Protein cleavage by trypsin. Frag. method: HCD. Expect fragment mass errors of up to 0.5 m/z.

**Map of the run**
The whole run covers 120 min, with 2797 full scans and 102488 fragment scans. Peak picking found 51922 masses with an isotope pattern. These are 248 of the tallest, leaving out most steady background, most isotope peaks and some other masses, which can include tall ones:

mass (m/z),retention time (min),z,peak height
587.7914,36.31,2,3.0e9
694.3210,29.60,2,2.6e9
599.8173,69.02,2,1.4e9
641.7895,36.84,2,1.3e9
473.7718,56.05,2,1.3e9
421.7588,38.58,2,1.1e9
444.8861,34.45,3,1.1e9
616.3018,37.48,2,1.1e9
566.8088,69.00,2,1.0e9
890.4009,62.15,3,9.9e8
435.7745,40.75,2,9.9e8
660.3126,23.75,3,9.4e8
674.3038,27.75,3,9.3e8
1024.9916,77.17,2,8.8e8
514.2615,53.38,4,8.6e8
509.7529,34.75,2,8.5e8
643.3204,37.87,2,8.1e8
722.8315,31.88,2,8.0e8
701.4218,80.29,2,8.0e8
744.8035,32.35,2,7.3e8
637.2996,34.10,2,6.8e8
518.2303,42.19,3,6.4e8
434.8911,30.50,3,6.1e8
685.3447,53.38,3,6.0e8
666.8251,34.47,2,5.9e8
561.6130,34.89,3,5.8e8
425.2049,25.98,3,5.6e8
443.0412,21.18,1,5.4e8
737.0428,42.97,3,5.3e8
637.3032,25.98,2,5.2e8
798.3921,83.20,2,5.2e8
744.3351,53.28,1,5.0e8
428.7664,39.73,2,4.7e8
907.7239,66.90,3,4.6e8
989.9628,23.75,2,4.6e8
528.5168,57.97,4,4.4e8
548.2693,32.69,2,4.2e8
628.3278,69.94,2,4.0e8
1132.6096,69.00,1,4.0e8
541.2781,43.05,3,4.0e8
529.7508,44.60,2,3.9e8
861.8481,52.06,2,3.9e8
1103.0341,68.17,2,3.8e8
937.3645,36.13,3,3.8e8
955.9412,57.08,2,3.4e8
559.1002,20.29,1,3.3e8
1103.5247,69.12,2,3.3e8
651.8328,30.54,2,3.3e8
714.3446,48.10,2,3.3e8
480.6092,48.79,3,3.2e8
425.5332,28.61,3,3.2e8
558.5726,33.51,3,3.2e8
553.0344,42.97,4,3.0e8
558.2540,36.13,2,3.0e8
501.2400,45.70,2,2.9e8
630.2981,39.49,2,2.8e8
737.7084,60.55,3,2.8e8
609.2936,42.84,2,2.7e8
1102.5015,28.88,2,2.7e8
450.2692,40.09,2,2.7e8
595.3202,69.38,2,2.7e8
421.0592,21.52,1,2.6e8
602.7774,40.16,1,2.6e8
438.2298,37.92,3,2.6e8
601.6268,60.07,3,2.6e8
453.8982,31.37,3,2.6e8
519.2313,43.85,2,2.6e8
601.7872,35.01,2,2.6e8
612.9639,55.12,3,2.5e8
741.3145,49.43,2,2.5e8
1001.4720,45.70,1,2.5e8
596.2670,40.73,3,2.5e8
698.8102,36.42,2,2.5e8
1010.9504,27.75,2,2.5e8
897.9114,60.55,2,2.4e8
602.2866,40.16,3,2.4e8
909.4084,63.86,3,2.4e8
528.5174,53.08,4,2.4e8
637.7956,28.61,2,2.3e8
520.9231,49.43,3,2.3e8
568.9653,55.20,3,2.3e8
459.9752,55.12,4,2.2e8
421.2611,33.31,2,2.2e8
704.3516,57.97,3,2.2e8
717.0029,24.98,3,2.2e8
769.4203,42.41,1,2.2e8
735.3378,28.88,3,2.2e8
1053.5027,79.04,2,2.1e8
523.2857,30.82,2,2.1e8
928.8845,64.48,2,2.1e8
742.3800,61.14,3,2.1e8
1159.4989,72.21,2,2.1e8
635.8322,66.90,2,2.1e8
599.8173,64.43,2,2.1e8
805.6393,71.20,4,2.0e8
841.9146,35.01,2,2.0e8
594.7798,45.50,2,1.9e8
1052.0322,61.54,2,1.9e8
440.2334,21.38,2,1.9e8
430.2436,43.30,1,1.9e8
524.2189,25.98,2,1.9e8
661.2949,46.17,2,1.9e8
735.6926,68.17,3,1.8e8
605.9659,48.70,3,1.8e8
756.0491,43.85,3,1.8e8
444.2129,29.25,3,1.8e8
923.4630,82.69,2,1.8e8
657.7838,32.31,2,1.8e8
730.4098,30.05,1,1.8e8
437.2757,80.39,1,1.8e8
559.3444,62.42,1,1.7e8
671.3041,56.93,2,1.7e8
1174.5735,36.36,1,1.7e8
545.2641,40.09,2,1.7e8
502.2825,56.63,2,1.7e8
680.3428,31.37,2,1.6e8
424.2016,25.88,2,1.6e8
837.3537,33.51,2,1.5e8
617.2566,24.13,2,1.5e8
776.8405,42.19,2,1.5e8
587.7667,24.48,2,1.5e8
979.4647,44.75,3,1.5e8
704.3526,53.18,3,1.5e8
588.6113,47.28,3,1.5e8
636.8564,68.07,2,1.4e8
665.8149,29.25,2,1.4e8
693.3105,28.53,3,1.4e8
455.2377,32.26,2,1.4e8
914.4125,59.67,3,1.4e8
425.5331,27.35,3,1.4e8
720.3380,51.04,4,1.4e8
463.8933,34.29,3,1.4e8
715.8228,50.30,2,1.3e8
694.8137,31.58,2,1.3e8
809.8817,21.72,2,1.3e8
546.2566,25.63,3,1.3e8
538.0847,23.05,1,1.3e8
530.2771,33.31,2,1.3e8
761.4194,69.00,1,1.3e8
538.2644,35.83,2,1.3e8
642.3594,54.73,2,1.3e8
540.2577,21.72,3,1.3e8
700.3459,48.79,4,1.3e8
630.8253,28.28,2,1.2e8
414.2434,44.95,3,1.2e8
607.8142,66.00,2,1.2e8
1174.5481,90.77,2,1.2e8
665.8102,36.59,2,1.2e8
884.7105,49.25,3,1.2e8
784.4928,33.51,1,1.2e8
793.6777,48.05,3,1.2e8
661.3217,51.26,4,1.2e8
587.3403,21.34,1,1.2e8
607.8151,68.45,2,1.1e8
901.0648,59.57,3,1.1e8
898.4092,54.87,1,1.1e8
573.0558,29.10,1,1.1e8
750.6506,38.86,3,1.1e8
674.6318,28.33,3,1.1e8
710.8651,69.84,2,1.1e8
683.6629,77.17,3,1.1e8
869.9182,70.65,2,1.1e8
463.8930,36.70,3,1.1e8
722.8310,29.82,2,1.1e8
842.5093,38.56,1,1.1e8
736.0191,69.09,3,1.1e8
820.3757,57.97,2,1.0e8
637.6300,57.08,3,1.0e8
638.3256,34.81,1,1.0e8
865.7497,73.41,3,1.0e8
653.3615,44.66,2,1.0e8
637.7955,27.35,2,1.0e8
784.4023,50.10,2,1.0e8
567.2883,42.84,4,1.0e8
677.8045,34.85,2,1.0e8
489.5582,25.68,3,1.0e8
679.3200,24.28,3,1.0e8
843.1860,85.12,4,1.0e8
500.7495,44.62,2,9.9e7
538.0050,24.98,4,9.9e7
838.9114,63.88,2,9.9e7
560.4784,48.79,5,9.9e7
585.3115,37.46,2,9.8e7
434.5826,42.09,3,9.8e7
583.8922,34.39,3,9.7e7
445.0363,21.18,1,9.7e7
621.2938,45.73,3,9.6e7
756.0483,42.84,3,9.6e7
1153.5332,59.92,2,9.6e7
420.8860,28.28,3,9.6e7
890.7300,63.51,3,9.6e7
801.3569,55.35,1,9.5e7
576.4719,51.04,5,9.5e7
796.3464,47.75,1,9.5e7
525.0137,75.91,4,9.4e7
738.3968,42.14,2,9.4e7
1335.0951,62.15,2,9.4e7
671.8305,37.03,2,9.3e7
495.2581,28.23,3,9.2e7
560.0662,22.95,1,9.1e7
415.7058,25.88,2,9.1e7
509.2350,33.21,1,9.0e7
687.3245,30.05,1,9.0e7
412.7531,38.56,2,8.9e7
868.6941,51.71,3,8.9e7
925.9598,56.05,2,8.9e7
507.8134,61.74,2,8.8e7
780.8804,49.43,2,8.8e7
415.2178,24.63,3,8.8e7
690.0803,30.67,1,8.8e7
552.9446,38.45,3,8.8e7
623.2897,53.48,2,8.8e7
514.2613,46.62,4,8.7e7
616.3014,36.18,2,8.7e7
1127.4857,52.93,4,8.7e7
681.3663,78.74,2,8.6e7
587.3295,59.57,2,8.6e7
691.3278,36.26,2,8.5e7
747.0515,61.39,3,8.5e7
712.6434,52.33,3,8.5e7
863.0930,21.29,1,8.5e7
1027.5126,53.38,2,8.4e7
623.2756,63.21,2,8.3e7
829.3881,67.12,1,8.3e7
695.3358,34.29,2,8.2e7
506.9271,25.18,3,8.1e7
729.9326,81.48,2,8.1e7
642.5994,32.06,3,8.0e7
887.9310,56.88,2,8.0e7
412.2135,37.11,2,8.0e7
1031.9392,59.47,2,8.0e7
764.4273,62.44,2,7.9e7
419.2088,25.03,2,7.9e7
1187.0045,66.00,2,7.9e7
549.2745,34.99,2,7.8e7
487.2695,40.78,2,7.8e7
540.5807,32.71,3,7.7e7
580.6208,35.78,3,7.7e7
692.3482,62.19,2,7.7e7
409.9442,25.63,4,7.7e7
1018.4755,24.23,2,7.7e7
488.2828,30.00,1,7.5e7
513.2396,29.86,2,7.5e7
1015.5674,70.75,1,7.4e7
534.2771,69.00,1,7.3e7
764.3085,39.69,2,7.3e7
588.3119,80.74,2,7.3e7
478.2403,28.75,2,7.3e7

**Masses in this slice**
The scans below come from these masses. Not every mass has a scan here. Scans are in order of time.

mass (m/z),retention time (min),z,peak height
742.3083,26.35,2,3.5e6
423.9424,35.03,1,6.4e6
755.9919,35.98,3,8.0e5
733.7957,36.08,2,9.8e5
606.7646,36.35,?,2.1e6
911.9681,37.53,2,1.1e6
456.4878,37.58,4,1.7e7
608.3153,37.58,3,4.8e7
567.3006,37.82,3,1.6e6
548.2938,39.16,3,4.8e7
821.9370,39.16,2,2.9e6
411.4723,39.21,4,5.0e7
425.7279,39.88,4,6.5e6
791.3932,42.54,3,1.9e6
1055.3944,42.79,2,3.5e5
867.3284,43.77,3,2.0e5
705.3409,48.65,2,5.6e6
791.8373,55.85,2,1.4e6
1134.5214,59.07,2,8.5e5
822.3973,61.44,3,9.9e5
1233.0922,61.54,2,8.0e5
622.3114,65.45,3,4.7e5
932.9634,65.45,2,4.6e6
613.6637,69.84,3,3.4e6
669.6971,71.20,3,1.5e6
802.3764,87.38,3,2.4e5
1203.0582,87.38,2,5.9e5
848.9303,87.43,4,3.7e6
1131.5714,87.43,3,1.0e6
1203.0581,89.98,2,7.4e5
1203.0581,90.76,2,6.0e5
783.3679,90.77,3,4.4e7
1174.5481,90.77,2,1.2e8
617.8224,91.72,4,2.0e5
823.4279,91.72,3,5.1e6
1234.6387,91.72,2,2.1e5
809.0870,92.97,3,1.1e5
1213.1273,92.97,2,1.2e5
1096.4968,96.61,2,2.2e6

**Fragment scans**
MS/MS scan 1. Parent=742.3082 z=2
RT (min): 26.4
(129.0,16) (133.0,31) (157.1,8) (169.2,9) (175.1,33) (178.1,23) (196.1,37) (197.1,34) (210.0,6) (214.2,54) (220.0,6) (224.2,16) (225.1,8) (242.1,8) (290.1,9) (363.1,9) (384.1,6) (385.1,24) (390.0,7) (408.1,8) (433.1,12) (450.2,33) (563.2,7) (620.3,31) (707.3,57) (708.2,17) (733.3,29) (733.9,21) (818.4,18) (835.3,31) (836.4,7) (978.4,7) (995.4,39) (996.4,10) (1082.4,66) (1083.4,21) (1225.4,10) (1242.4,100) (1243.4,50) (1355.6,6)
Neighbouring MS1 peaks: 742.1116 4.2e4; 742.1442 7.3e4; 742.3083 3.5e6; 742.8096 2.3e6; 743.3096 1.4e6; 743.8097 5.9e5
Peak labels:
* 175.1 = y1
* 290.1 = y2
* 450.2 = y3
* 563.2 = y4
* 620.3 = y5
* 707.3 = y6
* 835.3 = y7
* 995.4 = y8
* 1082.4 = y9
* 1242.4 = y10
* 1355.6 = y11
* 242.1 = b2
* 157.1 = y1-H2O
* 433.1 = y3-NH3
* 818.4 = y7-NH3
* 978.4 = y8-NH3
* 1225.4 = y10-NH3
* 224.2 = b2-H2O
* 384.1 = b3-H2O
* 385.1 = b3-NH3
* 214.2 = a2
* 733.3 = parent-H2O^2
* 708.2 = y6 iso1
* 996.4 = y8 iso1
* 1083.4 = y9 iso1
* 1243.4 = y10 iso1
Peptide candidates:
  QIC(cam)SC(cam)QSGIC(cam)DR (99%)

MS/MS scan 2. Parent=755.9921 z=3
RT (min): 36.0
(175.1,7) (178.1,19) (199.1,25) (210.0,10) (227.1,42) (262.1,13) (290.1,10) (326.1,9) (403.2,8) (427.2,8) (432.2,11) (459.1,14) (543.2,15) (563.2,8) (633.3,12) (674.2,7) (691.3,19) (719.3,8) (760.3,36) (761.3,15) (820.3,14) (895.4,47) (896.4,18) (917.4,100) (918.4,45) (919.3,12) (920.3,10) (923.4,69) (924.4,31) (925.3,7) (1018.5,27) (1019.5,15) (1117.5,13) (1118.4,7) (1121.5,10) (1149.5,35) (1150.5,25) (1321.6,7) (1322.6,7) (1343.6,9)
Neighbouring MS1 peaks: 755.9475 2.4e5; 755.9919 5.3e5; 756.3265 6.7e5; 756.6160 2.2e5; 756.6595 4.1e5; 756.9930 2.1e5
Peak labels:
* 175.1 = y1
* 403.2 = y3
* 563.2 = y4
* 691.3 = y5
* 820.3 = y6
* 917.4 = y7
* 459.1 = y7^2
* 1018.5 = y8
* 1117.5 = y9
* 1343.6 = y11
* 543.2 = b4
* 760.3 = b6
* 923.4 = b7
* 1149.5 = b9
* 674.2 = y5-NH3
* 895.4 = a7
* 1121.5 = a9
* 1321.6 = a11
* 761.3 = b6 iso1
* 918.4 = y7 iso1
* 924.4 = b7 iso1
* 1019.5 = y8 iso1
* 1118.4 = y9 iso1
* 1150.5 = b9 iso1
Peptide candidates:
  (cam)-DRVDC(cam)GYPEVTPEQC(cam)NNR (50%)
  D(cam)RVDC(cam)GYPEVTPEQC(cam)NNR (15%)
  DRVD(cam)C(cam)GYPEVTPEQC(cam)NNR (10%)
  none of these (25%)
The doubt is over which residue is modified.

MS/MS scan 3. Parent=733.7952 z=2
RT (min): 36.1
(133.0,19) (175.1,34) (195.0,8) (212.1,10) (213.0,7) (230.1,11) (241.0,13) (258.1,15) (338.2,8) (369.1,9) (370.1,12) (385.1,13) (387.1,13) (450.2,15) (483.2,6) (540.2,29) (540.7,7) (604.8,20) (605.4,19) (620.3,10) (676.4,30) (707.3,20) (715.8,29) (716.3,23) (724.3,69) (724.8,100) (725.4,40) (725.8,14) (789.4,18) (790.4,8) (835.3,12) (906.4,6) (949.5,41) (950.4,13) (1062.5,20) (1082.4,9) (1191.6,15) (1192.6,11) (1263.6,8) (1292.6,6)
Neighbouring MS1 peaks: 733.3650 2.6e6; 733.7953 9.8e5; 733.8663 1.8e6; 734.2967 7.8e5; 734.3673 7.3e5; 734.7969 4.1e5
Relative to scan 1, this peptide measures about 17.03 Da lighter. Recurring here: scan 1's y1, y3, y5, y6, y7 and y9.
Peak labels:
* 175.1 = y1
* 450.2 = y3
* 620.3 = y5
* 707.3 = y6
* 835.3 = y7
* 1082.4 = y9
* 385.1 = b3
* 1292.6 = b11
* 724.8 = parent-H2O^2
Peptide candidates:
  (pyro)-QIC(cam)SC(cam)QSGIC(cam)DR (99%)

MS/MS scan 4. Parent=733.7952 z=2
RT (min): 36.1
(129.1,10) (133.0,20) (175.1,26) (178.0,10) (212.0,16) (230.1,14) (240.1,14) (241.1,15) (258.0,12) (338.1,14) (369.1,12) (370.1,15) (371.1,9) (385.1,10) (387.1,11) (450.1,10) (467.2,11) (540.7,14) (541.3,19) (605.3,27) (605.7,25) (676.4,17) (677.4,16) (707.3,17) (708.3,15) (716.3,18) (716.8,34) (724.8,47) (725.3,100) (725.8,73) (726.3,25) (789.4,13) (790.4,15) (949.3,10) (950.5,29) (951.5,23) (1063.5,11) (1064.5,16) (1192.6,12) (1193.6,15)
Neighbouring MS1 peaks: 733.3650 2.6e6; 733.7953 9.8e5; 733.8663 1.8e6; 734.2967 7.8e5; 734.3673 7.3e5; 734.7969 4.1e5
Same precursor as scan 3 and at about the same time. Recurring here: scan 3's b3, y1, y3 and y6.
Peak labels:
* 175.1 = y1
* 450.1 = y3
* 707.3 = y6
* 385.1 = b3
* 724.8 = parent-H2O^2
* 725.8 = parent-NH3^2
Peptide candidates:
  (pyro)-QIC(cam)SC(cam)QSGIC(cam)DR (90%)

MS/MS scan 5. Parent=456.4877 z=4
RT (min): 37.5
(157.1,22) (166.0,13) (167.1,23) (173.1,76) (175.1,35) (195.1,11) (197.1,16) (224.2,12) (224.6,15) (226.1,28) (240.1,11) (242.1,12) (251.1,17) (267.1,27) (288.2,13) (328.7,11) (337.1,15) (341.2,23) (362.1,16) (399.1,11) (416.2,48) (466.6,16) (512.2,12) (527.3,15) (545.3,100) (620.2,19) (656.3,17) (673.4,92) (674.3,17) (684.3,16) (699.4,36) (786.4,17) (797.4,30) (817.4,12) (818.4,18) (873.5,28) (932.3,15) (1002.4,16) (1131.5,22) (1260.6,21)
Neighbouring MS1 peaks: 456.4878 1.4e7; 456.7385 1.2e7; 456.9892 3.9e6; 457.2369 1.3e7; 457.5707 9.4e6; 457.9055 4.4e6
Peak labels:
* 175.1 = y1
* 288.2 = y2
* 416.2 = y3
* 545.3 = y4
* 673.4 = y5
* 337.1 = y5^2
* 786.4 = y6
* 873.5 = y7
* 1002.4 = y8
* 1131.5 = y9
* 1260.6 = y10
* 699.4 = y11^2
* 399.1 = y3-NH3
* 527.3 = y4-H2O
* 656.3 = y5-NH3
* 167.1 = b2-H2O
* 157.1 = a2 or y1-H2O
* 466.6 = y11^3 or b8-H2O^2
Peptide candidates:
  SPQLHEEESLKEQLR (99%)

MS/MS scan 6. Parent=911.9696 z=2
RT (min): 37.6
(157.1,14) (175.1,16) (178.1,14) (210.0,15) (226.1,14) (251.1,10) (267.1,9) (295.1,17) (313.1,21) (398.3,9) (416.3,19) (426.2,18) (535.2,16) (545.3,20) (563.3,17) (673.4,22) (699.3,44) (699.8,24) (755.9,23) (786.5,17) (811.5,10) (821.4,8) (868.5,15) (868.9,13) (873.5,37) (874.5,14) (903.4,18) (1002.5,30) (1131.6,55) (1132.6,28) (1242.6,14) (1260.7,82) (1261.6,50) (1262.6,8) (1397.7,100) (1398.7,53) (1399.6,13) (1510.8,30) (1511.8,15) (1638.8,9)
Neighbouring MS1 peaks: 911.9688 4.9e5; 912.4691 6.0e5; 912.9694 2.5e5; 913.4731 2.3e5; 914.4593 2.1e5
Same neutral mass as scan 5, at another charge and at about the same time. The peaks in common include scan 5's y3, y5, y6, y7, y8, y9, y10 and y11^2.
Peak labels:
* 175.1 = y1
* 416.3 = y3
* 673.4 = y5
* 786.5 = y6
* 873.5 = y7
* 1002.5 = y8
* 1131.6 = y9
* 1260.7 = y10
* 1397.7 = y11
* 699.3 = y11^2
* 1510.8 = y12
* 755.9 = y12^2
* 1638.8 = y13
* 868.5 = y14^2
* 313.1 = b3
* 426.2 = b4
* 563.3 = b5
* 821.4 = b7
* 1242.6 = y10-H2O
* 295.1 = b3-H2O
* 535.2 = a5
* 157.1 = a2 or y1-H2O
* 398.3 = a4 or y3-H2O
* 545.3 = y4 or b5-H2O
* 874.5 = y7 iso1
* 1132.6 = y9 iso1
* 1261.6 = y10 iso1
* 1398.7 = y11 iso1
* 1511.8 = y12 iso1
Peptide candidates:
  SPQLHEEESLKEQLR (99%)

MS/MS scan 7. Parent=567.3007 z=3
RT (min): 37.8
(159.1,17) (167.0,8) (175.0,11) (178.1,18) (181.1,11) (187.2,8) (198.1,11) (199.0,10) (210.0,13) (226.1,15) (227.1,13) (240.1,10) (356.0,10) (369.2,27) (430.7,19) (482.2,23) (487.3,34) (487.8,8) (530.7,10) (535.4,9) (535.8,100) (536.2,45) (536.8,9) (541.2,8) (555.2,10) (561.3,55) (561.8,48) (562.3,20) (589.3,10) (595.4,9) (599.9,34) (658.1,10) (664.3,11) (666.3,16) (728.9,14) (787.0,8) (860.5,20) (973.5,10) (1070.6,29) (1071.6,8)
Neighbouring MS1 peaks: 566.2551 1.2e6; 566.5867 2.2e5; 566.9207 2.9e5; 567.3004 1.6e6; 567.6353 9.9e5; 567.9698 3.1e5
Peak labels:
* 175.0 = y1
* 369.2 = y3
* 482.2 = y4
* 595.4 = y5
* 666.3 = y6
* 860.5 = y7
* 430.7 = y7^2
* 973.5 = y8
* 487.3 = y8^2
* 1070.6 = y9
* 535.8 = y9^2
* 599.9 = y10^2
* 664.3 = y11^2
* 728.9 = y12^2
* 187.2 = b3^2
* 226.1 = b2-H2O
* 356.0 = b3-NH3
* 561.3 = parent-H2O^3
* 1071.6 = y9 iso1
Peptide candidates:
  QDEEKPLH(cam)ALLHGR (75%)
  none of these (25%)

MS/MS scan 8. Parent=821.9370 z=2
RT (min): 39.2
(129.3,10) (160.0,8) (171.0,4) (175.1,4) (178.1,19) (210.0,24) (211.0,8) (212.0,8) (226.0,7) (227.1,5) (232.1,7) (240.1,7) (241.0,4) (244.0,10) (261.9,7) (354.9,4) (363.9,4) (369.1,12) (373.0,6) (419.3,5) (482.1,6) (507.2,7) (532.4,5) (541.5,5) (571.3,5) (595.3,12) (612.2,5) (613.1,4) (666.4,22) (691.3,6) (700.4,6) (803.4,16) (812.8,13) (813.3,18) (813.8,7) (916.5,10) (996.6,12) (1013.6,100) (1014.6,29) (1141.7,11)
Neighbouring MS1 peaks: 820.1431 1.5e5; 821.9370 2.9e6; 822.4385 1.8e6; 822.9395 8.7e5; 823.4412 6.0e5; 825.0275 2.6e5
Peak labels:
* 175.1 = y1
* 232.1 = y2
* 369.1 = y3
* 482.1 = y4
* 595.3 = y5
* 666.4 = y6
* 803.4 = y7
* 916.5 = y8
* 1013.6 = y9
* 507.2 = y9^2
* 1141.7 = y10
* 571.3 = y10^2
* 700.4 = y12^2
* 244.0 = b2
* 373.0 = b3
* 996.6 = y9-NH3
* 691.3 = y12-H2O^2
* 226.0 = b2-H2O
* 612.2 = b5-H2O
* 812.8 = parent-H2O^2
* 1014.6 = y9 iso1
Peptide candidates:
  QDEEKPLHALLHGR (99%)

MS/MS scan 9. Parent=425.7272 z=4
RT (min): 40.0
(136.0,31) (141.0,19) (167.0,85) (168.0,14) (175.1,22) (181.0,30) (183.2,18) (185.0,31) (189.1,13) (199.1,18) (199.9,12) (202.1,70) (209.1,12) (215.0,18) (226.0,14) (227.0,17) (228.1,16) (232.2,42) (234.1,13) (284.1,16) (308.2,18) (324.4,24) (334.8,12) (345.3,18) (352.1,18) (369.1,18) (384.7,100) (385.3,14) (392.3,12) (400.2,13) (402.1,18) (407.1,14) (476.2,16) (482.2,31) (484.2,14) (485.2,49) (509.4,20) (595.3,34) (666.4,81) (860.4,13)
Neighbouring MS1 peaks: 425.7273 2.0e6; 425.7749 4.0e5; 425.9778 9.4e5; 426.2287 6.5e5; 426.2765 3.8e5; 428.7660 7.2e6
Peak labels:
* 175.1 = y1
* 232.2 = y2
* 369.1 = y3
* 185.0 = y3^2
* 482.2 = y4
* 595.3 = y5
* 860.4 = y7
* 407.1 = b10^3
* 215.0 = y2-NH3
* 226.0 = b2-H2O
* 227.0 = b2-NH3
* 666.4 = y6 or b11^2
Peptide candidates:
  QDEEKPLH(cam)ALLHGR (40%)
  QDEEK(cam)PLHALLHGR (15%)
  (cam)-QDEEKPLHALLHGR (5%)
  none of these (40%)
The doubt is over which residue is modified.

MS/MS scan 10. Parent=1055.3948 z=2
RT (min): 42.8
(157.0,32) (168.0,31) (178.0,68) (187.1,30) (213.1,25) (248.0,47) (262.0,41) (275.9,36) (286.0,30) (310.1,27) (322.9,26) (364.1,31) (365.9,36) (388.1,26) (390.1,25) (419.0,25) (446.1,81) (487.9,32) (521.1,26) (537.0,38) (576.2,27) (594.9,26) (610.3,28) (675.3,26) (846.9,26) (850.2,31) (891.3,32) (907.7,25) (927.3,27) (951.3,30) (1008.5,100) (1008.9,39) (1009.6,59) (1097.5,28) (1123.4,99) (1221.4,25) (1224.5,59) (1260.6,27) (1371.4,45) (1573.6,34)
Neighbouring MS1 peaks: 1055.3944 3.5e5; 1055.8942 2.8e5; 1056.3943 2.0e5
Peak labels:
* 446.1 = y4
* 850.2 = y7
* 951.3 = y8
* 1008.5 = y9
* 1123.4 = y10
* 1224.5 = y11
* 1371.4 = y12
* 1573.6 = y14
* 248.0 = b2
* 537.0 = b4
* 1260.6 = b11
* 157.0 = y1-H2O
* 390.1 = b3-H2O
Peptide candidates:
  C(cam)SC(cam)ESDFTDGTC(cam)EDLTGR (99%)

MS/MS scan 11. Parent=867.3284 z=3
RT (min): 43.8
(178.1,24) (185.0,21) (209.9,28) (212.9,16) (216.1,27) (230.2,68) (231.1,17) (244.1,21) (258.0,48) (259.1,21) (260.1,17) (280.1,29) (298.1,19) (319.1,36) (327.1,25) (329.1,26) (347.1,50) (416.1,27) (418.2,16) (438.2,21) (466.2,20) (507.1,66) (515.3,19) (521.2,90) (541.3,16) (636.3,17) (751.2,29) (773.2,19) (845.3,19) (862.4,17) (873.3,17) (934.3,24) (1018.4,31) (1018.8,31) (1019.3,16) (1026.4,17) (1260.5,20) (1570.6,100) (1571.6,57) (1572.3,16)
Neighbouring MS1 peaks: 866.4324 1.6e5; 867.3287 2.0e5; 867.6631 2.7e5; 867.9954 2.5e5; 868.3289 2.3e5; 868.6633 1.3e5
Peak labels:
* 521.2 = y4
* 636.3 = y5
* 751.2 = y6
* 1026.4 = y8
* 1570.6 = y13
* 934.3 = y15^2
* 1018.8 = y17^2
* 258.0 = b3
* 418.2 = b4
* 416.1 = y3-H2O
* 845.3 = y14-H2O^2
* 230.2 = a3
* 1571.6 = y13 iso1
Peptide candidates:
  GAEC(cam)FPAC(cam)HPENGFC(cam)DDDSVC(cam)R (90%)

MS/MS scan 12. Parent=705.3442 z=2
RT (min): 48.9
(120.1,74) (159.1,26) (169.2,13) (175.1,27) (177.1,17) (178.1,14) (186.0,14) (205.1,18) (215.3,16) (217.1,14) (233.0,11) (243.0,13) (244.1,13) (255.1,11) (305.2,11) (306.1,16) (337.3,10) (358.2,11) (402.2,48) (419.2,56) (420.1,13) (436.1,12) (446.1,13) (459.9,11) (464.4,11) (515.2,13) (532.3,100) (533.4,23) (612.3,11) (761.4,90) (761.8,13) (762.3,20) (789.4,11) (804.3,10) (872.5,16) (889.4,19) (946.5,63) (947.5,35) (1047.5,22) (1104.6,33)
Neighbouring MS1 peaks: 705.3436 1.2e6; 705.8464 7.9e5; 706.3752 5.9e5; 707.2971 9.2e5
Peak labels:
* 175.1 = y1
* 419.2 = y3
* 532.3 = y4
* 761.4 = y7
* 889.4 = y8
* 946.5 = y9
* 1047.5 = y10
* 1104.6 = y11
* 205.1 = b2
* 306.1 = b3
* 305.2 = y2-NH3
* 402.2 = y3-NH3
* 872.5 = y8-NH3
* 446.1 = b5-H2O
* 177.1 = a2
* 436.1 = a5 or y8-H2O^2
* 515.2 = y4-NH3 or y10-H2O^2
* 420.1 = y3 iso1
* 533.4 = y4 iso1
* 947.5 = y9 iso1
Peptide candidates:
  FGTGTGQGGDIPFR (99%)

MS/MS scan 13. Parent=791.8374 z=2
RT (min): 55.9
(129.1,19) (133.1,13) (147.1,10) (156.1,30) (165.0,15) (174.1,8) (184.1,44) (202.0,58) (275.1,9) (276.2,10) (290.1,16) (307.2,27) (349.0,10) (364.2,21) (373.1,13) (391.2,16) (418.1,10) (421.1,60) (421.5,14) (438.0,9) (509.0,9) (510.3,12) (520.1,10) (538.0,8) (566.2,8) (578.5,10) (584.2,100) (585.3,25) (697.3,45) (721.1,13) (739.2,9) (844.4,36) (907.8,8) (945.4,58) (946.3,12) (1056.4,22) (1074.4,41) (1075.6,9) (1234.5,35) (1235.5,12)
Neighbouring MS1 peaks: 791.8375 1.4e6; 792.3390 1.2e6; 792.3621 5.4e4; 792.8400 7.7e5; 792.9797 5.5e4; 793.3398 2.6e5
Peak labels:
* 147.1 = y1
* 307.2 = y2
* 364.2 = y3
* 421.1 = y4
* 584.2 = y5
* 697.3 = y6
* 844.4 = y7
* 945.4 = y8
* 1074.4 = y9
* 538.0 = y9^2
* 1234.5 = y10
* 202.0 = b2
* 349.0 = b3
* 509.0 = b4
* 739.2 = b6
* 129.1 = y1-H2O
* 290.1 = y2-NH3
* 566.2 = y5-H2O
* 1056.4 = y9-H2O
* 184.1 = b2-H2O
* 721.1 = b6-H2O
* 174.1 = a2
* 585.3 = y5 iso1
* 946.3 = y8 iso1
* 1075.6 = y9 iso1
* 1235.5 = y10 iso1
Peptide candidates:
  (cam)-SGFC(cam)ETFIYGGC(cam)K (75%)
  none of these (25%)

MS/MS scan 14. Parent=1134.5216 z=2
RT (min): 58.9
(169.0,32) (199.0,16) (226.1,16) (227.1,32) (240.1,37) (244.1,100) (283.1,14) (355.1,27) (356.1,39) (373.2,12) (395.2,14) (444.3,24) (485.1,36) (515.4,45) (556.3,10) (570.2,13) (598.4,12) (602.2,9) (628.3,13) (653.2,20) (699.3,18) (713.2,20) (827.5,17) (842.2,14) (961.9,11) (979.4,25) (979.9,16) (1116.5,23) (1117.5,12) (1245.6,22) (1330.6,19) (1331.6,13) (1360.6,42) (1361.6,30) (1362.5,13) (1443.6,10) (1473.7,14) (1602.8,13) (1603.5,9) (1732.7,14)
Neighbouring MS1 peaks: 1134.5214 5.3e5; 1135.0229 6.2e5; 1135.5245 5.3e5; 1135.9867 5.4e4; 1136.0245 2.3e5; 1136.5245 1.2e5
Peak labels:
* 244.1 = y2
* 373.2 = y3
* 444.3 = y4
* 515.4 = y5
* 628.3 = y6
* 699.3 = y7
* 827.5 = y8
* 1116.5 = y10
* 1245.6 = y11
* 1360.6 = y12
* 1473.7 = y13
* 1602.8 = y14
* 979.4 = y17^2
* 240.1 = b3
* 226.1 = y2-H2O
* 227.1 = y2-NH3
* 356.1 = y3-NH3
* 283.1 = a4
* 1117.5 = y10 iso1
* 1361.6 = y12 iso1
Peptide candidates:
  AAPAPEEELDEC(cam)EQALAAEPK (99%)

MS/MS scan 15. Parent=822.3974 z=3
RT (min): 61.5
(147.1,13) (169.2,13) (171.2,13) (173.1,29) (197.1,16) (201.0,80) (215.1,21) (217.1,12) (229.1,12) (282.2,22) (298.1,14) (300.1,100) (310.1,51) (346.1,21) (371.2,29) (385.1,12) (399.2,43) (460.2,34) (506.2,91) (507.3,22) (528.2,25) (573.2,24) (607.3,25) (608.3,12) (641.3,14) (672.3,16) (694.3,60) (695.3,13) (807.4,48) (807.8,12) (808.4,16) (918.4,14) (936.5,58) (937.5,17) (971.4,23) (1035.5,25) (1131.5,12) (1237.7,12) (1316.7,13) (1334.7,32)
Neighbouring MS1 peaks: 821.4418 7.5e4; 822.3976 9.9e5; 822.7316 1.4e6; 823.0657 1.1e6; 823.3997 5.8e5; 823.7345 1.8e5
Peak labels:
* 147.1 = y1
* 310.1 = y2
* 506.2 = y4
* 607.3 = y5
* 694.3 = y6
* 807.4 = y7
* 936.5 = y8
* 1035.5 = y9
* 1237.7 = y11
* 1334.7 = y12
* 201.0 = b2
* 300.1 = b3
* 399.2 = b4
* 971.4 = b9
* 1131.5 = b10
* 918.4 = y8-H2O
* 282.2 = b3-H2O
* 173.1 = a2
* 371.2 = a4
* 507.3 = y4 iso1
* 608.3 = y5 iso1
* 695.3 = y6 iso1
* 937.5 = y8 iso1
Peptide candidates:
  AEVVSEENIC(cam)PSDVEISTPVYK (99%)

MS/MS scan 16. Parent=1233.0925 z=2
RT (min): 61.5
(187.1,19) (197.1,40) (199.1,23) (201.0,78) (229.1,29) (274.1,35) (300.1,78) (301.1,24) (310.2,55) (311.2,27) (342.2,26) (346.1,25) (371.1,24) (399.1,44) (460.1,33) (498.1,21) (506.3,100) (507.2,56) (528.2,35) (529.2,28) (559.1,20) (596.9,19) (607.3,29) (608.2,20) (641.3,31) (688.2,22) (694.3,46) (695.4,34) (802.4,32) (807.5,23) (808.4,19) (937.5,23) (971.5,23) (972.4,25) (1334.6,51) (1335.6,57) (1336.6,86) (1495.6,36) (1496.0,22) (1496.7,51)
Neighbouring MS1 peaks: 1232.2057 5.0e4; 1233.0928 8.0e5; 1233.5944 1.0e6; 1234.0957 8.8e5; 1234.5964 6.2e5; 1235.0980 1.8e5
Same neutral mass as scan 15, in a different charge state and at about the same time. Shared peaks include scan 15's b4, b9, y2, y4, y5, y6, y7 and y12.
Peak labels:
* 310.2 = y2
* 506.3 = y4
* 607.3 = y5
* 694.3 = y6
* 807.5 = y7
* 1334.6 = y12
* 201.0 = b2
* 300.1 = b3
* 399.1 = b4
* 971.5 = b9
* 371.1 = a4
Peptide candidates:
  AEVVSEENIC(cam)PSDVEISTPVYK (90%)

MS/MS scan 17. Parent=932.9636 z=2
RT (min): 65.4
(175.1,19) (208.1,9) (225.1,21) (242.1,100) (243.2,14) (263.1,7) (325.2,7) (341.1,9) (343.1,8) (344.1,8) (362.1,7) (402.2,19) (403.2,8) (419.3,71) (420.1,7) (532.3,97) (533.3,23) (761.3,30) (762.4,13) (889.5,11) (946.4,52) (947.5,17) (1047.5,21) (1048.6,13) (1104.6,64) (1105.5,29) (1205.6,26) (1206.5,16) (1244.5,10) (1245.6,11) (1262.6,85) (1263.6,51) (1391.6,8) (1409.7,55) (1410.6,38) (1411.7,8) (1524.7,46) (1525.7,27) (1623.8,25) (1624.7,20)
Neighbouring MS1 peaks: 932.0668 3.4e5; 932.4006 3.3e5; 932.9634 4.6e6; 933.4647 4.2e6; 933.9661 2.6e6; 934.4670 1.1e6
Compared with scan 12, the neutral mass is about 455.24 Da heavier. The peaks in common include scan 12's y1, y3, y4, y8, y9, y10 and y11.
Peak labels:
* 175.1 = y1
* 419.3 = y3
* 532.3 = y4
* 889.5 = y8
* 946.4 = y9
* 1047.5 = y10
* 1104.6 = y11
* 1205.6 = y12
* 1262.6 = y13
* 1409.7 = y14
* 1524.7 = y15
* 1623.8 = y16
* 242.1 = b2
* 341.1 = b3
* 402.2 = y3-NH3
* 1244.5 = y13-H2O
* 1245.6 = y13-NH3
* 1391.6 = y14-H2O
* 225.1 = b2-NH3
* 761.3 = b7 or y7
* 420.1 = y3 iso1
* 533.3 = y4 iso1
* 947.5 = y9 iso1
* 1048.6 = y10 iso1
* 1105.5 = y11 iso1
* 1206.5 = y12 iso1
* 1263.6 = y13 iso1
* 1410.6 = y14 iso1
* 1624.7 = y16 iso1
Peptide candidates:
  LQVDFGTGTGQGGDIPFR (99%)

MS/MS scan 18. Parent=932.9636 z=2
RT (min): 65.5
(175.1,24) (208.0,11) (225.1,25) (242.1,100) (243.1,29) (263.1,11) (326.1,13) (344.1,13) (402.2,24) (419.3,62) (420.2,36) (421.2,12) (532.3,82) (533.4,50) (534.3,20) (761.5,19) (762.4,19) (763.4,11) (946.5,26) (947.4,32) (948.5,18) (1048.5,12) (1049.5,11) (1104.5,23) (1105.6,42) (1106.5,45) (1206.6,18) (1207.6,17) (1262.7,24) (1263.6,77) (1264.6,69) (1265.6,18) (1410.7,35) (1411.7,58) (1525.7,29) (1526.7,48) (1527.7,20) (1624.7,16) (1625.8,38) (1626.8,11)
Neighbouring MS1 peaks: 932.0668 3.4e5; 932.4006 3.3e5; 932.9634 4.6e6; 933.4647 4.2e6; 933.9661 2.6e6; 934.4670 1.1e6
Same precursor as scan 17 and at about the same time. The peaks in common include scan 17's b2, y1, y3, y4, y9 and y13.
Peak labels:
* 175.1 = y1
* 419.3 = y3
* 532.3 = y4
* 946.5 = y9
* 1262.7 = y13
* 242.1 = b2
* 402.2 = y3-NH3
* 225.1 = b2-NH3
* 1525.7 = b16-H2O
* 1526.7 = b16-NH3
* 761.5 = y7 or b7
* 1104.5 = y11 or b11
* 1527.7 = b16-NH3 iso1
Peptide candidates:
  LQVDFGTGTGQGGDIPFR (99%)

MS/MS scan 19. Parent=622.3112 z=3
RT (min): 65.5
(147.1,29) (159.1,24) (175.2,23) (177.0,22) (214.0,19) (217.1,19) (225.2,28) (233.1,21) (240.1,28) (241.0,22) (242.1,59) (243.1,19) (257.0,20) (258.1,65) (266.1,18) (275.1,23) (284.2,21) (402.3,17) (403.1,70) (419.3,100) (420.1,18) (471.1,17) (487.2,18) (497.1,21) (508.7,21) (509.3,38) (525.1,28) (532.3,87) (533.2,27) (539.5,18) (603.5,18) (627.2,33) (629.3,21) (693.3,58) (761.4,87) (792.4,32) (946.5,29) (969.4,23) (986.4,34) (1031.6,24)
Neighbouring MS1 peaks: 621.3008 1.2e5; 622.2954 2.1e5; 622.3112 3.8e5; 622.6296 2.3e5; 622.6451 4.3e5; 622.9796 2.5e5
Same neutral mass as scan 17, in a different charge state and at about the same time. Shared peaks include scan 17's b2, y1, y3, y4 and y9.
Peak labels:
* 175.2 = y1
* 419.3 = y3
* 532.3 = y4
* 946.5 = y9
* 242.1 = b2
* 629.3 = y5-H2O
* 225.2 = b2-NH3
* 603.5 = y12^2 or b5
* 761.4 = y7 or b7
* 420.1 = y3 iso1
* 533.2 = y4 iso1
Peptide candidates:
  LQVDFGTGTGQGGDIPFR (90%)

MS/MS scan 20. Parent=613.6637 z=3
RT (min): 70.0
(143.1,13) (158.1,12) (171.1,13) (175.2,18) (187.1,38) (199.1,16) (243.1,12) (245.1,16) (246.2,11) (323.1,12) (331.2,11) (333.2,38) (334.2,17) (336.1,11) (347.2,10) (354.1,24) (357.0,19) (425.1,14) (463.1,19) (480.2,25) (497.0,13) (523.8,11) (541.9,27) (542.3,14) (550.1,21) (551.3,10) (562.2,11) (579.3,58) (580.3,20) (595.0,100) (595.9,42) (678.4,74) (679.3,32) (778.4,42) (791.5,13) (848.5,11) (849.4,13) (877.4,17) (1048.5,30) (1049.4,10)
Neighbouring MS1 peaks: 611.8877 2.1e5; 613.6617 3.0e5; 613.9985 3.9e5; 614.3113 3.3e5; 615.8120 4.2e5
Peak labels:
* 175.2 = y1
* 333.2 = y3
* 480.2 = y4
* 579.3 = y5
* 678.4 = y6
* 791.5 = y7
* 848.5 = y8
* 425.1 = y8^2
* 541.9 = y15^3
* 354.1 = b3
* 550.1 = b5
* 778.4 = b7
* 877.4 = b8
* 1048.5 = b10
* 463.1 = y4-NH3
* 562.2 = y5-NH3
* 199.1 = b2-H2O
* 336.1 = b3-H2O
* 158.1 = y1-NH3 or y3-H2O^2
* 580.3 = y5 iso1
* 679.3 = y6 iso1
* 1049.4 = b10 iso1
Peptide candidates:
  SEHPVIDVNGIVVFGTR (99%)

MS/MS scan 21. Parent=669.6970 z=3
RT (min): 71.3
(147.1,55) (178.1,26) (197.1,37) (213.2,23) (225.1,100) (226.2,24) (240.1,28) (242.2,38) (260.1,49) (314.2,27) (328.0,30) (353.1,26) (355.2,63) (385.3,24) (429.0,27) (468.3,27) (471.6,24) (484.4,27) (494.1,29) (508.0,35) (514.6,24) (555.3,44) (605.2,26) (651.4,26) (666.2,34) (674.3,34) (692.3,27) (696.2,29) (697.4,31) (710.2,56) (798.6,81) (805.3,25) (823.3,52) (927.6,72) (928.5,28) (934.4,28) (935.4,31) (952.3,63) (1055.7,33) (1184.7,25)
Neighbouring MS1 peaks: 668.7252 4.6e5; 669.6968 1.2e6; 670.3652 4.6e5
Peak labels:
* 147.1 = y1
* 260.1 = y2
* 798.6 = y7
* 927.6 = y8
* 1055.7 = y9
* 1184.7 = y10
* 935.4 = y17^2
* 225.1 = b2
* 494.1 = b5
* 710.2 = b7
* 823.3 = b8
* 952.3 = b9
* 605.2 = b11^2
* 697.4 = b13^2
* 242.2 = y2-H2O
* 355.2 = y3-H2O
* 484.4 = y4-NH3
* 692.3 = b7-H2O
* 805.3 = b8-H2O
* 934.4 = b9-H2O
* 197.1 = a2
* 928.5 = y8 iso1
Peptide candidates:
  HSGPDDTIEKEALLQLLK (99%)

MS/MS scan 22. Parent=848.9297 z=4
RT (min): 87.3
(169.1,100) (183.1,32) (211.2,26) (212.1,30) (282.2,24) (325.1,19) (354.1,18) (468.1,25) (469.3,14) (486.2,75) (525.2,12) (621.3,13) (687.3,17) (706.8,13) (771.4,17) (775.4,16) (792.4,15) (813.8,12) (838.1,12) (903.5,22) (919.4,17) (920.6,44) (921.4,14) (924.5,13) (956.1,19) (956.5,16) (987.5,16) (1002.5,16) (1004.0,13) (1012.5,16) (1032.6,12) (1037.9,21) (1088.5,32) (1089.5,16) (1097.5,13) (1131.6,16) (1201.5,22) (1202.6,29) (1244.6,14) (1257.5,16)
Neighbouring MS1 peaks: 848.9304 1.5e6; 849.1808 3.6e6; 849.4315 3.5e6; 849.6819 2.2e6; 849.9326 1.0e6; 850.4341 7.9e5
Peak labels:
* 486.2 = y4
* 771.4 = y7
* 987.5 = y9
* 1088.5 = y10
* 1201.5 = y11
* 813.8 = y15^2
* 1037.9 = y28^3
* 169.1 = b2
* 282.2 = b3
* 706.8 = b13^2
* 468.1 = y4-H2O
* 1089.5 = y10 iso1
Peptide candidates:
  APLPNLEALHQVEIELSEHALTTDTAIHTDN (90%)

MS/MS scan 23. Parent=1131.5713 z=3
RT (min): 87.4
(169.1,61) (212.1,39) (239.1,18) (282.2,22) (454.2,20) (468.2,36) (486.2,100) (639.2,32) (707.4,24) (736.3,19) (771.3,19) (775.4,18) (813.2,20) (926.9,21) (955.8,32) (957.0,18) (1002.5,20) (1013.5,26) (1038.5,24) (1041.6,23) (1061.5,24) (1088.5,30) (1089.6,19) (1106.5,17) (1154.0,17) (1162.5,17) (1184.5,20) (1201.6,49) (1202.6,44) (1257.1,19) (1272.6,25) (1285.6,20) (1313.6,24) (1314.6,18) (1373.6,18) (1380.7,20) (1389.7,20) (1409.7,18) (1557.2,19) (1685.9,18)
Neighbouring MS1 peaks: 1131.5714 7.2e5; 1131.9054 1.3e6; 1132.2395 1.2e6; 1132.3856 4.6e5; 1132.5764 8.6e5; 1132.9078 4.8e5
Same neutral mass as scan 22, in a different charge state and at about the same time. Recurring here: that scan's b2, b3, y4, y7, y10 and y11.
Peak labels:
* 486.2 = y4
* 771.3 = y7
* 1088.5 = y10
* 1201.6 = y11
* 1272.6 = y12
* 1409.7 = y13
* 813.2 = y15^2
* 169.1 = b2
* 282.2 = b3
* 1061.5 = b19^2
* 468.2 = y4-H2O
* 707.4 = a7 or b13^2
* 1184.5 = y11-NH3 or b11
* 1285.6 = y23-NH3^2 or y23-H2O^2
* 1089.6 = y10 iso1
* 1202.6 = y11 iso1
Peptide candidates:
  APLPNLEALHQVEIELSEHALTTDTAIHTDN (90%)

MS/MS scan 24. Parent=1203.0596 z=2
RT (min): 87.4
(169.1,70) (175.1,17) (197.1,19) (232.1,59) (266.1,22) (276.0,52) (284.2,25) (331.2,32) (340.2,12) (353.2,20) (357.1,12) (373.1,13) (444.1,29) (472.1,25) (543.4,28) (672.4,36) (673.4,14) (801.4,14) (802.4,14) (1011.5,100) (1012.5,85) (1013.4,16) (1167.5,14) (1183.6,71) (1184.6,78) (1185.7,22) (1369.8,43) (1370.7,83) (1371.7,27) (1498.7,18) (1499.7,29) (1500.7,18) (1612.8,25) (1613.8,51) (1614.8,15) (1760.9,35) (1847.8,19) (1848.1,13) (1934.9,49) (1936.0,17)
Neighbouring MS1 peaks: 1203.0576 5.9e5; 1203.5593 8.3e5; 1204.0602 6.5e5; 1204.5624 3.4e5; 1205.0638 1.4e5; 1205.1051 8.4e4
Peak labels:
* 175.1 = y1
* 232.1 = y2
* 331.2 = y3
* 543.4 = y5
* 672.4 = y6
* 801.4 = y7
* 1011.5 = y9
* 1183.6 = y10
* 1369.8 = y11
* 1498.7 = y12
* 1612.8 = y13
* 276.0 = b2
* 373.1 = b3
* 472.1 = b4
* 444.1 = a4 or y4
* 673.4 = y6 iso1
Peptide candidates:
  DC(cam)PVSSFNEWD(cam)PLEEVIVGR (90%)

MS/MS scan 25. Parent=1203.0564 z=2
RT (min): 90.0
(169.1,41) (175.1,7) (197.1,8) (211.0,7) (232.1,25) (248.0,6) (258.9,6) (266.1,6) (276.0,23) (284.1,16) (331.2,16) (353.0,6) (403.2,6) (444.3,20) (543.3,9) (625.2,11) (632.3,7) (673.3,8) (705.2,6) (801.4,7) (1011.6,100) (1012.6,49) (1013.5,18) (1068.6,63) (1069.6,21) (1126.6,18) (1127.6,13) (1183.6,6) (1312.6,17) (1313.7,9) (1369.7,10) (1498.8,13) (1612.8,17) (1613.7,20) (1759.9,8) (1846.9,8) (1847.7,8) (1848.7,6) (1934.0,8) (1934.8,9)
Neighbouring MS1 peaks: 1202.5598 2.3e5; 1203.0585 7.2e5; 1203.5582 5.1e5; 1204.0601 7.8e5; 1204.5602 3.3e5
Same precursor as scan 24, but 3 min later. A modification may sit on another residue here, which would move the fragments between the two sites. Shared peaks include scan 24's y1, y2, y3, y5, y7, y9, y12 and y13.
Peak labels:
* 175.1 = y1
* 232.1 = y2
* 331.2 = y3
* 444.3 = y4
* 543.3 = y5
* 801.4 = y7
* 1011.6 = y9
* 1126.6 = y10
* 1312.6 = y11
* 1498.8 = y12
* 1612.8 = y13
* 1759.9 = y14
* 1846.9 = y15
* 1934.0 = y16
* 276.0 = b2
* 248.0 = a2
* 1012.6 = y9 iso1
* 1127.6 = y10 iso1
* 1313.7 = y11 iso1
* 1613.7 = y13 iso1
* 1847.7 = y15 iso1
* 1934.8 = y16 iso1
Peptide candidates:
  DC(cam)PVSSFNE(cam)WDPLEEVIVGR (65%)
  DC(cam)PVSSFNEWD(cam)PLEEVIVGR (5%)
  none of these (30%)
The doubt is over which residue is modified.

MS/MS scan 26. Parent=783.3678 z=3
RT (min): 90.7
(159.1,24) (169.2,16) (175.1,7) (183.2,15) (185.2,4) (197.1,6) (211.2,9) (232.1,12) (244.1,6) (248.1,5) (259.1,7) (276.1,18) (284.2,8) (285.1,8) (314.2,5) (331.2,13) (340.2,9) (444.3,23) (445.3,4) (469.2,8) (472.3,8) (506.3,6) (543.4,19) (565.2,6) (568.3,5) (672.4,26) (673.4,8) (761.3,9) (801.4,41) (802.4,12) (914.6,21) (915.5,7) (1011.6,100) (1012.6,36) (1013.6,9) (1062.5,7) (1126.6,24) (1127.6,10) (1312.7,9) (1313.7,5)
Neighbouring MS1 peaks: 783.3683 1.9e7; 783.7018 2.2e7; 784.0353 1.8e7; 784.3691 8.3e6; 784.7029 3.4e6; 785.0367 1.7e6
Against scan 24, the neutral mass is about 57.02 Da lighter. Shared peaks include that scan's b4, y1, y2, y3, y5, y6, y7 and y9. Moved by the same mass: scan 24's y10 to 1126.6, y11 to 1312.7.
Peak labels:
* 175.1 = y1
* 232.1 = y2
* 331.2 = y3
* 444.3 = y4
* 543.4 = y5
* 672.4 = y6
* 801.4 = y7
* 914.6 = y8
* 1011.6 = y9
* 506.3 = y9^2
* 1126.6 = y10
* 1312.7 = y11
* 276.1 = b2
* 472.3 = b4
* 314.2 = y3-NH3
* 259.1 = b2-NH3
* 248.1 = a2
* 159.1 = immonium W
* 445.3 = y4 iso1
* 673.4 = y6 iso1
* 802.4 = y7 iso1
* 915.5 = y8 iso1
* 1012.6 = y9 iso1
* 1127.6 = y10 iso1
* 1313.7 = y11 iso1
Peptide candidates:
  DC(cam)PVSSFNEWDPLEEVIVGR (99%)

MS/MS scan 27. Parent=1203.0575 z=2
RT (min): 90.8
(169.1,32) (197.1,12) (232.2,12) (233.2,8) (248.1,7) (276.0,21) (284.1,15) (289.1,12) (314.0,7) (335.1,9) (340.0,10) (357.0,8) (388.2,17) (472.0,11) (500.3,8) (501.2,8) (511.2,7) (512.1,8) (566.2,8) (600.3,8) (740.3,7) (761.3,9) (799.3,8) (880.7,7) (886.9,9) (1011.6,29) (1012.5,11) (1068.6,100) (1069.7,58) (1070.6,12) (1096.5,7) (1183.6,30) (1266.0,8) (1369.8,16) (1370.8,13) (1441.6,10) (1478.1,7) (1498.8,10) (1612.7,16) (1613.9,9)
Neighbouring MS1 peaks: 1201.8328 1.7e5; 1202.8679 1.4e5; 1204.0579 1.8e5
Peak labels: nothing assigned
Peptide candidates: no reliable match

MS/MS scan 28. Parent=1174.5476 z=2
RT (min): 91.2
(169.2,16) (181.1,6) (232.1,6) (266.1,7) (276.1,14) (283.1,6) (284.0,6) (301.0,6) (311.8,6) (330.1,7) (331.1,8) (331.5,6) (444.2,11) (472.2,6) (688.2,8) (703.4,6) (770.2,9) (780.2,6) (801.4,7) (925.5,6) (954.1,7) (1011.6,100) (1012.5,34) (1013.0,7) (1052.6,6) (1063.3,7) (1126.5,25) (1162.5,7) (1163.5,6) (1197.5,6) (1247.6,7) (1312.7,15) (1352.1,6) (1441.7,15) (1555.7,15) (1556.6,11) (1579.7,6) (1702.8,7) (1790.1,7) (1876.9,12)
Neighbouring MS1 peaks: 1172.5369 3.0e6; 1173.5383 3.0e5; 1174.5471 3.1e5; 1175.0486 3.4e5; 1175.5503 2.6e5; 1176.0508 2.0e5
Same neutral mass as scan 26, at another charge. Recurring here: scan 26's b2, b4, y2, y3, y7, y9, y10 and y11.
Peak labels:
* 232.1 = y2
* 331.1 = y3
* 801.4 = y7
* 1011.6 = y9
* 1126.5 = y10
* 1312.7 = y11
* 1441.7 = y12
* 1555.7 = y13
* 1702.8 = y14
* 1876.9 = y16
* 276.1 = b2
* 472.2 = b4
* 444.2 = y4 or a4
* 1012.5 = y9 iso1
* 1556.6 = y13 iso1
Peptide candidates:
  DC(cam)PVSSFNEWDPLEEVIVGR (99%)

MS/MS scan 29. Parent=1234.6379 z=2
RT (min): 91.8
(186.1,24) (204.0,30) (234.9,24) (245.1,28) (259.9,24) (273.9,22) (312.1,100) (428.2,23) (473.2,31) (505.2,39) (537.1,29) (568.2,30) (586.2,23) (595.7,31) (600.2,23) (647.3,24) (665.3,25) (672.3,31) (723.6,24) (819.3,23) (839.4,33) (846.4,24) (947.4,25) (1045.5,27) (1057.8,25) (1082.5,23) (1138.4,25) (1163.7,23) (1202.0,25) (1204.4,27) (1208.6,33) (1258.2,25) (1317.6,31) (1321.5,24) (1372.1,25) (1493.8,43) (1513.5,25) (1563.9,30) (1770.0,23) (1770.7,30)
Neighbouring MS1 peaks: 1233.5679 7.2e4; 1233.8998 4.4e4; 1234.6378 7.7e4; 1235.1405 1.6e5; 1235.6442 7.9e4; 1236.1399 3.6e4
Peak labels:
* 312.1 = y2
* 839.4 = y7
* 1208.6 = y10
* 1321.5 = y11
* 1493.8 = y13
* 1770.0 = y15
* 600.2 = b5
* 846.4 = b7
* 947.4 = a8
Peptide candidates:
  ILDEEVFEGDIQQLLLVSDHR (90%)

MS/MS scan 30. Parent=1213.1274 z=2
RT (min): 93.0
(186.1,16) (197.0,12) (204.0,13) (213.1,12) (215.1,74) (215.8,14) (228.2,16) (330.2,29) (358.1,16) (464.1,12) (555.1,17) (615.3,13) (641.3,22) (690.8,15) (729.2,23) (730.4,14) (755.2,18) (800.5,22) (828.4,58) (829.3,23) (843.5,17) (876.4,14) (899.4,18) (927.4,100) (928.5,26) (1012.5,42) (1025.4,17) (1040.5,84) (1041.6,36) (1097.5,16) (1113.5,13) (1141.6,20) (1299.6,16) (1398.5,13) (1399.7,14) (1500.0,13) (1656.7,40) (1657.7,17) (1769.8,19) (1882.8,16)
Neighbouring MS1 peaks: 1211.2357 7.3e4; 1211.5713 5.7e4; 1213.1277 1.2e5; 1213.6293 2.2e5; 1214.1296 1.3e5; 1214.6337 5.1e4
Peak labels:
* 215.1 = y2
* 330.2 = y3
* 615.3 = b5
* 729.2 = b6
* 828.4 = b7
* 927.4 = b8
* 1040.5 = b9
* 1141.6 = b10
* 1299.6 = b12
* 1398.5 = b13
* 1656.7 = b15
* 1769.8 = b16
* 1882.8 = b17
* 197.0 = y2-H2O
* 800.5 = a7
* 899.4 = a8
* 1012.5 = a9
* 1113.5 = a10
* 730.4 = b6 iso1
* 829.3 = b7 iso1
* 928.5 = b8 iso1
* 1041.6 = b9 iso1
* 1657.7 = b15 iso1
Peptide candidates:
  REEEANVVLTGTVEEILNVDPV (99%)

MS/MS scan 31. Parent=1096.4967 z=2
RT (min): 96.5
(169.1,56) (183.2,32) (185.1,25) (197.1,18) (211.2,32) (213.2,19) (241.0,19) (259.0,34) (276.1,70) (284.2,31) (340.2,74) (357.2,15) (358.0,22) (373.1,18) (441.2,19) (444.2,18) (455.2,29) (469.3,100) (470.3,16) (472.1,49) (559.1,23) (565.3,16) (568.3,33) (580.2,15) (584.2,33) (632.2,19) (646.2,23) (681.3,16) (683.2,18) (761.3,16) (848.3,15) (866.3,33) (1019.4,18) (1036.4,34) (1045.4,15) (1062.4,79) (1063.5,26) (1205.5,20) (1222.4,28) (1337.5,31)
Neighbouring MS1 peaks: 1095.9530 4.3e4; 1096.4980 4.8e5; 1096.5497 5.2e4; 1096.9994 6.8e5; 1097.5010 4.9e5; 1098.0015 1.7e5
Relative to scan 24, this peptide measures about 213.13 Da lighter. Shared peaks include scan 24's b2, b3 and b4.
Peak labels:
* 276.1 = b2
* 373.1 = b3
* 472.1 = b4
* 559.1 = b5
* 646.2 = b6
* 1036.4 = b9
* 1222.4 = b10
* 1337.5 = b11
* 455.2 = b4-NH3
* 1019.4 = b9-NH3
* 444.2 = a4
Peptide candidates:
  DC(cam)PVSSFNEWDPLEEVIVG (90%)

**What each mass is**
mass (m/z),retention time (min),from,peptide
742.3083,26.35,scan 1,QIC(cam)SC(cam)QSGIC(cam)DR
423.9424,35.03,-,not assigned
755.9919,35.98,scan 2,(cam)-DRVDC(cam)GYPEVTPEQC(cam)NNR (only a guess)
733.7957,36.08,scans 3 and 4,(pyro)-QIC(cam)SC(cam)QSGIC(cam)DR
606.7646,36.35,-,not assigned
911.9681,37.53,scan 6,SPQLHEEESLKEQLR
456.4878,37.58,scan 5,SPQLHEEESLKEQLR
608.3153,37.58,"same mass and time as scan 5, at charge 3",SPQLHEEESLKEQLR
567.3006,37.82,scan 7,QDEEKPLH(cam)ALLHGR (uncertain)
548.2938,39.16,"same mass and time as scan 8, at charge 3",QDEEKPLHALLHGR
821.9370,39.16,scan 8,QDEEKPLHALLHGR
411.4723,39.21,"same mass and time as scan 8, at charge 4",QDEEKPLHALLHGR
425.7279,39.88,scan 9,QDEEKPLH(cam)ALLHGR (only a guess)
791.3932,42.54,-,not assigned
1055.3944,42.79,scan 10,C(cam)SC(cam)ESDFTDGTC(cam)EDLTGR
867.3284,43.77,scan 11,GAEC(cam)FPAC(cam)HPENGFC(cam)DDDSVC(cam)R
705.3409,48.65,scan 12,FGTGTGQGGDIPFR
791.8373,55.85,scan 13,(cam)-SGFC(cam)ETFIYGGC(cam)K (uncertain)
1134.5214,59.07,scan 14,AAPAPEEELDEC(cam)EQALAAEPK
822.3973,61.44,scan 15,AEVVSEENIC(cam)PSDVEISTPVYK
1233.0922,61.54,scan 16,AEVVSEENIC(cam)PSDVEISTPVYK
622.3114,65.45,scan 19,LQVDFGTGTGQGGDIPFR
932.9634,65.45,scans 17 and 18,LQVDFGTGTGQGGDIPFR
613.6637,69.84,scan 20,SEHPVIDVNGIVVFGTR
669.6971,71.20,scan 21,HSGPDDTIEKEALLQLLK
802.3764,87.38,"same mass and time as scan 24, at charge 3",DC(cam)PVSSFNEWD(cam)PLEEVIVGR
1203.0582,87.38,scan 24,DC(cam)PVSSFNEWD(cam)PLEEVIVGR
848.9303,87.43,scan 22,APLPNLEALHQVEIELSEHALTTDTAIHTDN
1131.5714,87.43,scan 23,APLPNLEALHQVEIELSEHALTTDTAIHTDN
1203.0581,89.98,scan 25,DC(cam)PVSSFNE(cam)WDPLEEVIVGR (uncertain)
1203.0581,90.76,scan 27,not assigned
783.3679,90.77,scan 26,DC(cam)PVSSFNEWDPLEEVIVGR
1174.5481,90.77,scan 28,DC(cam)PVSSFNEWDPLEEVIVGR
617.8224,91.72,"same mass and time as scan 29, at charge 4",ILDEEVFEGDIQQLLLVSDHR
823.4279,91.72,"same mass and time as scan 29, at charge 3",ILDEEVFEGDIQQLLLVSDHR
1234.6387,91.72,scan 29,ILDEEVFEGDIQQLLLVSDHR
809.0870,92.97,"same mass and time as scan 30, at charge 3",REEEANVVLTGTVEEILNVDPV
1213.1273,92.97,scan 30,REEEANVVLTGTVEEILNVDPV
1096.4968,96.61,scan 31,DC(cam)PVSSFNEWDPLEEVIVG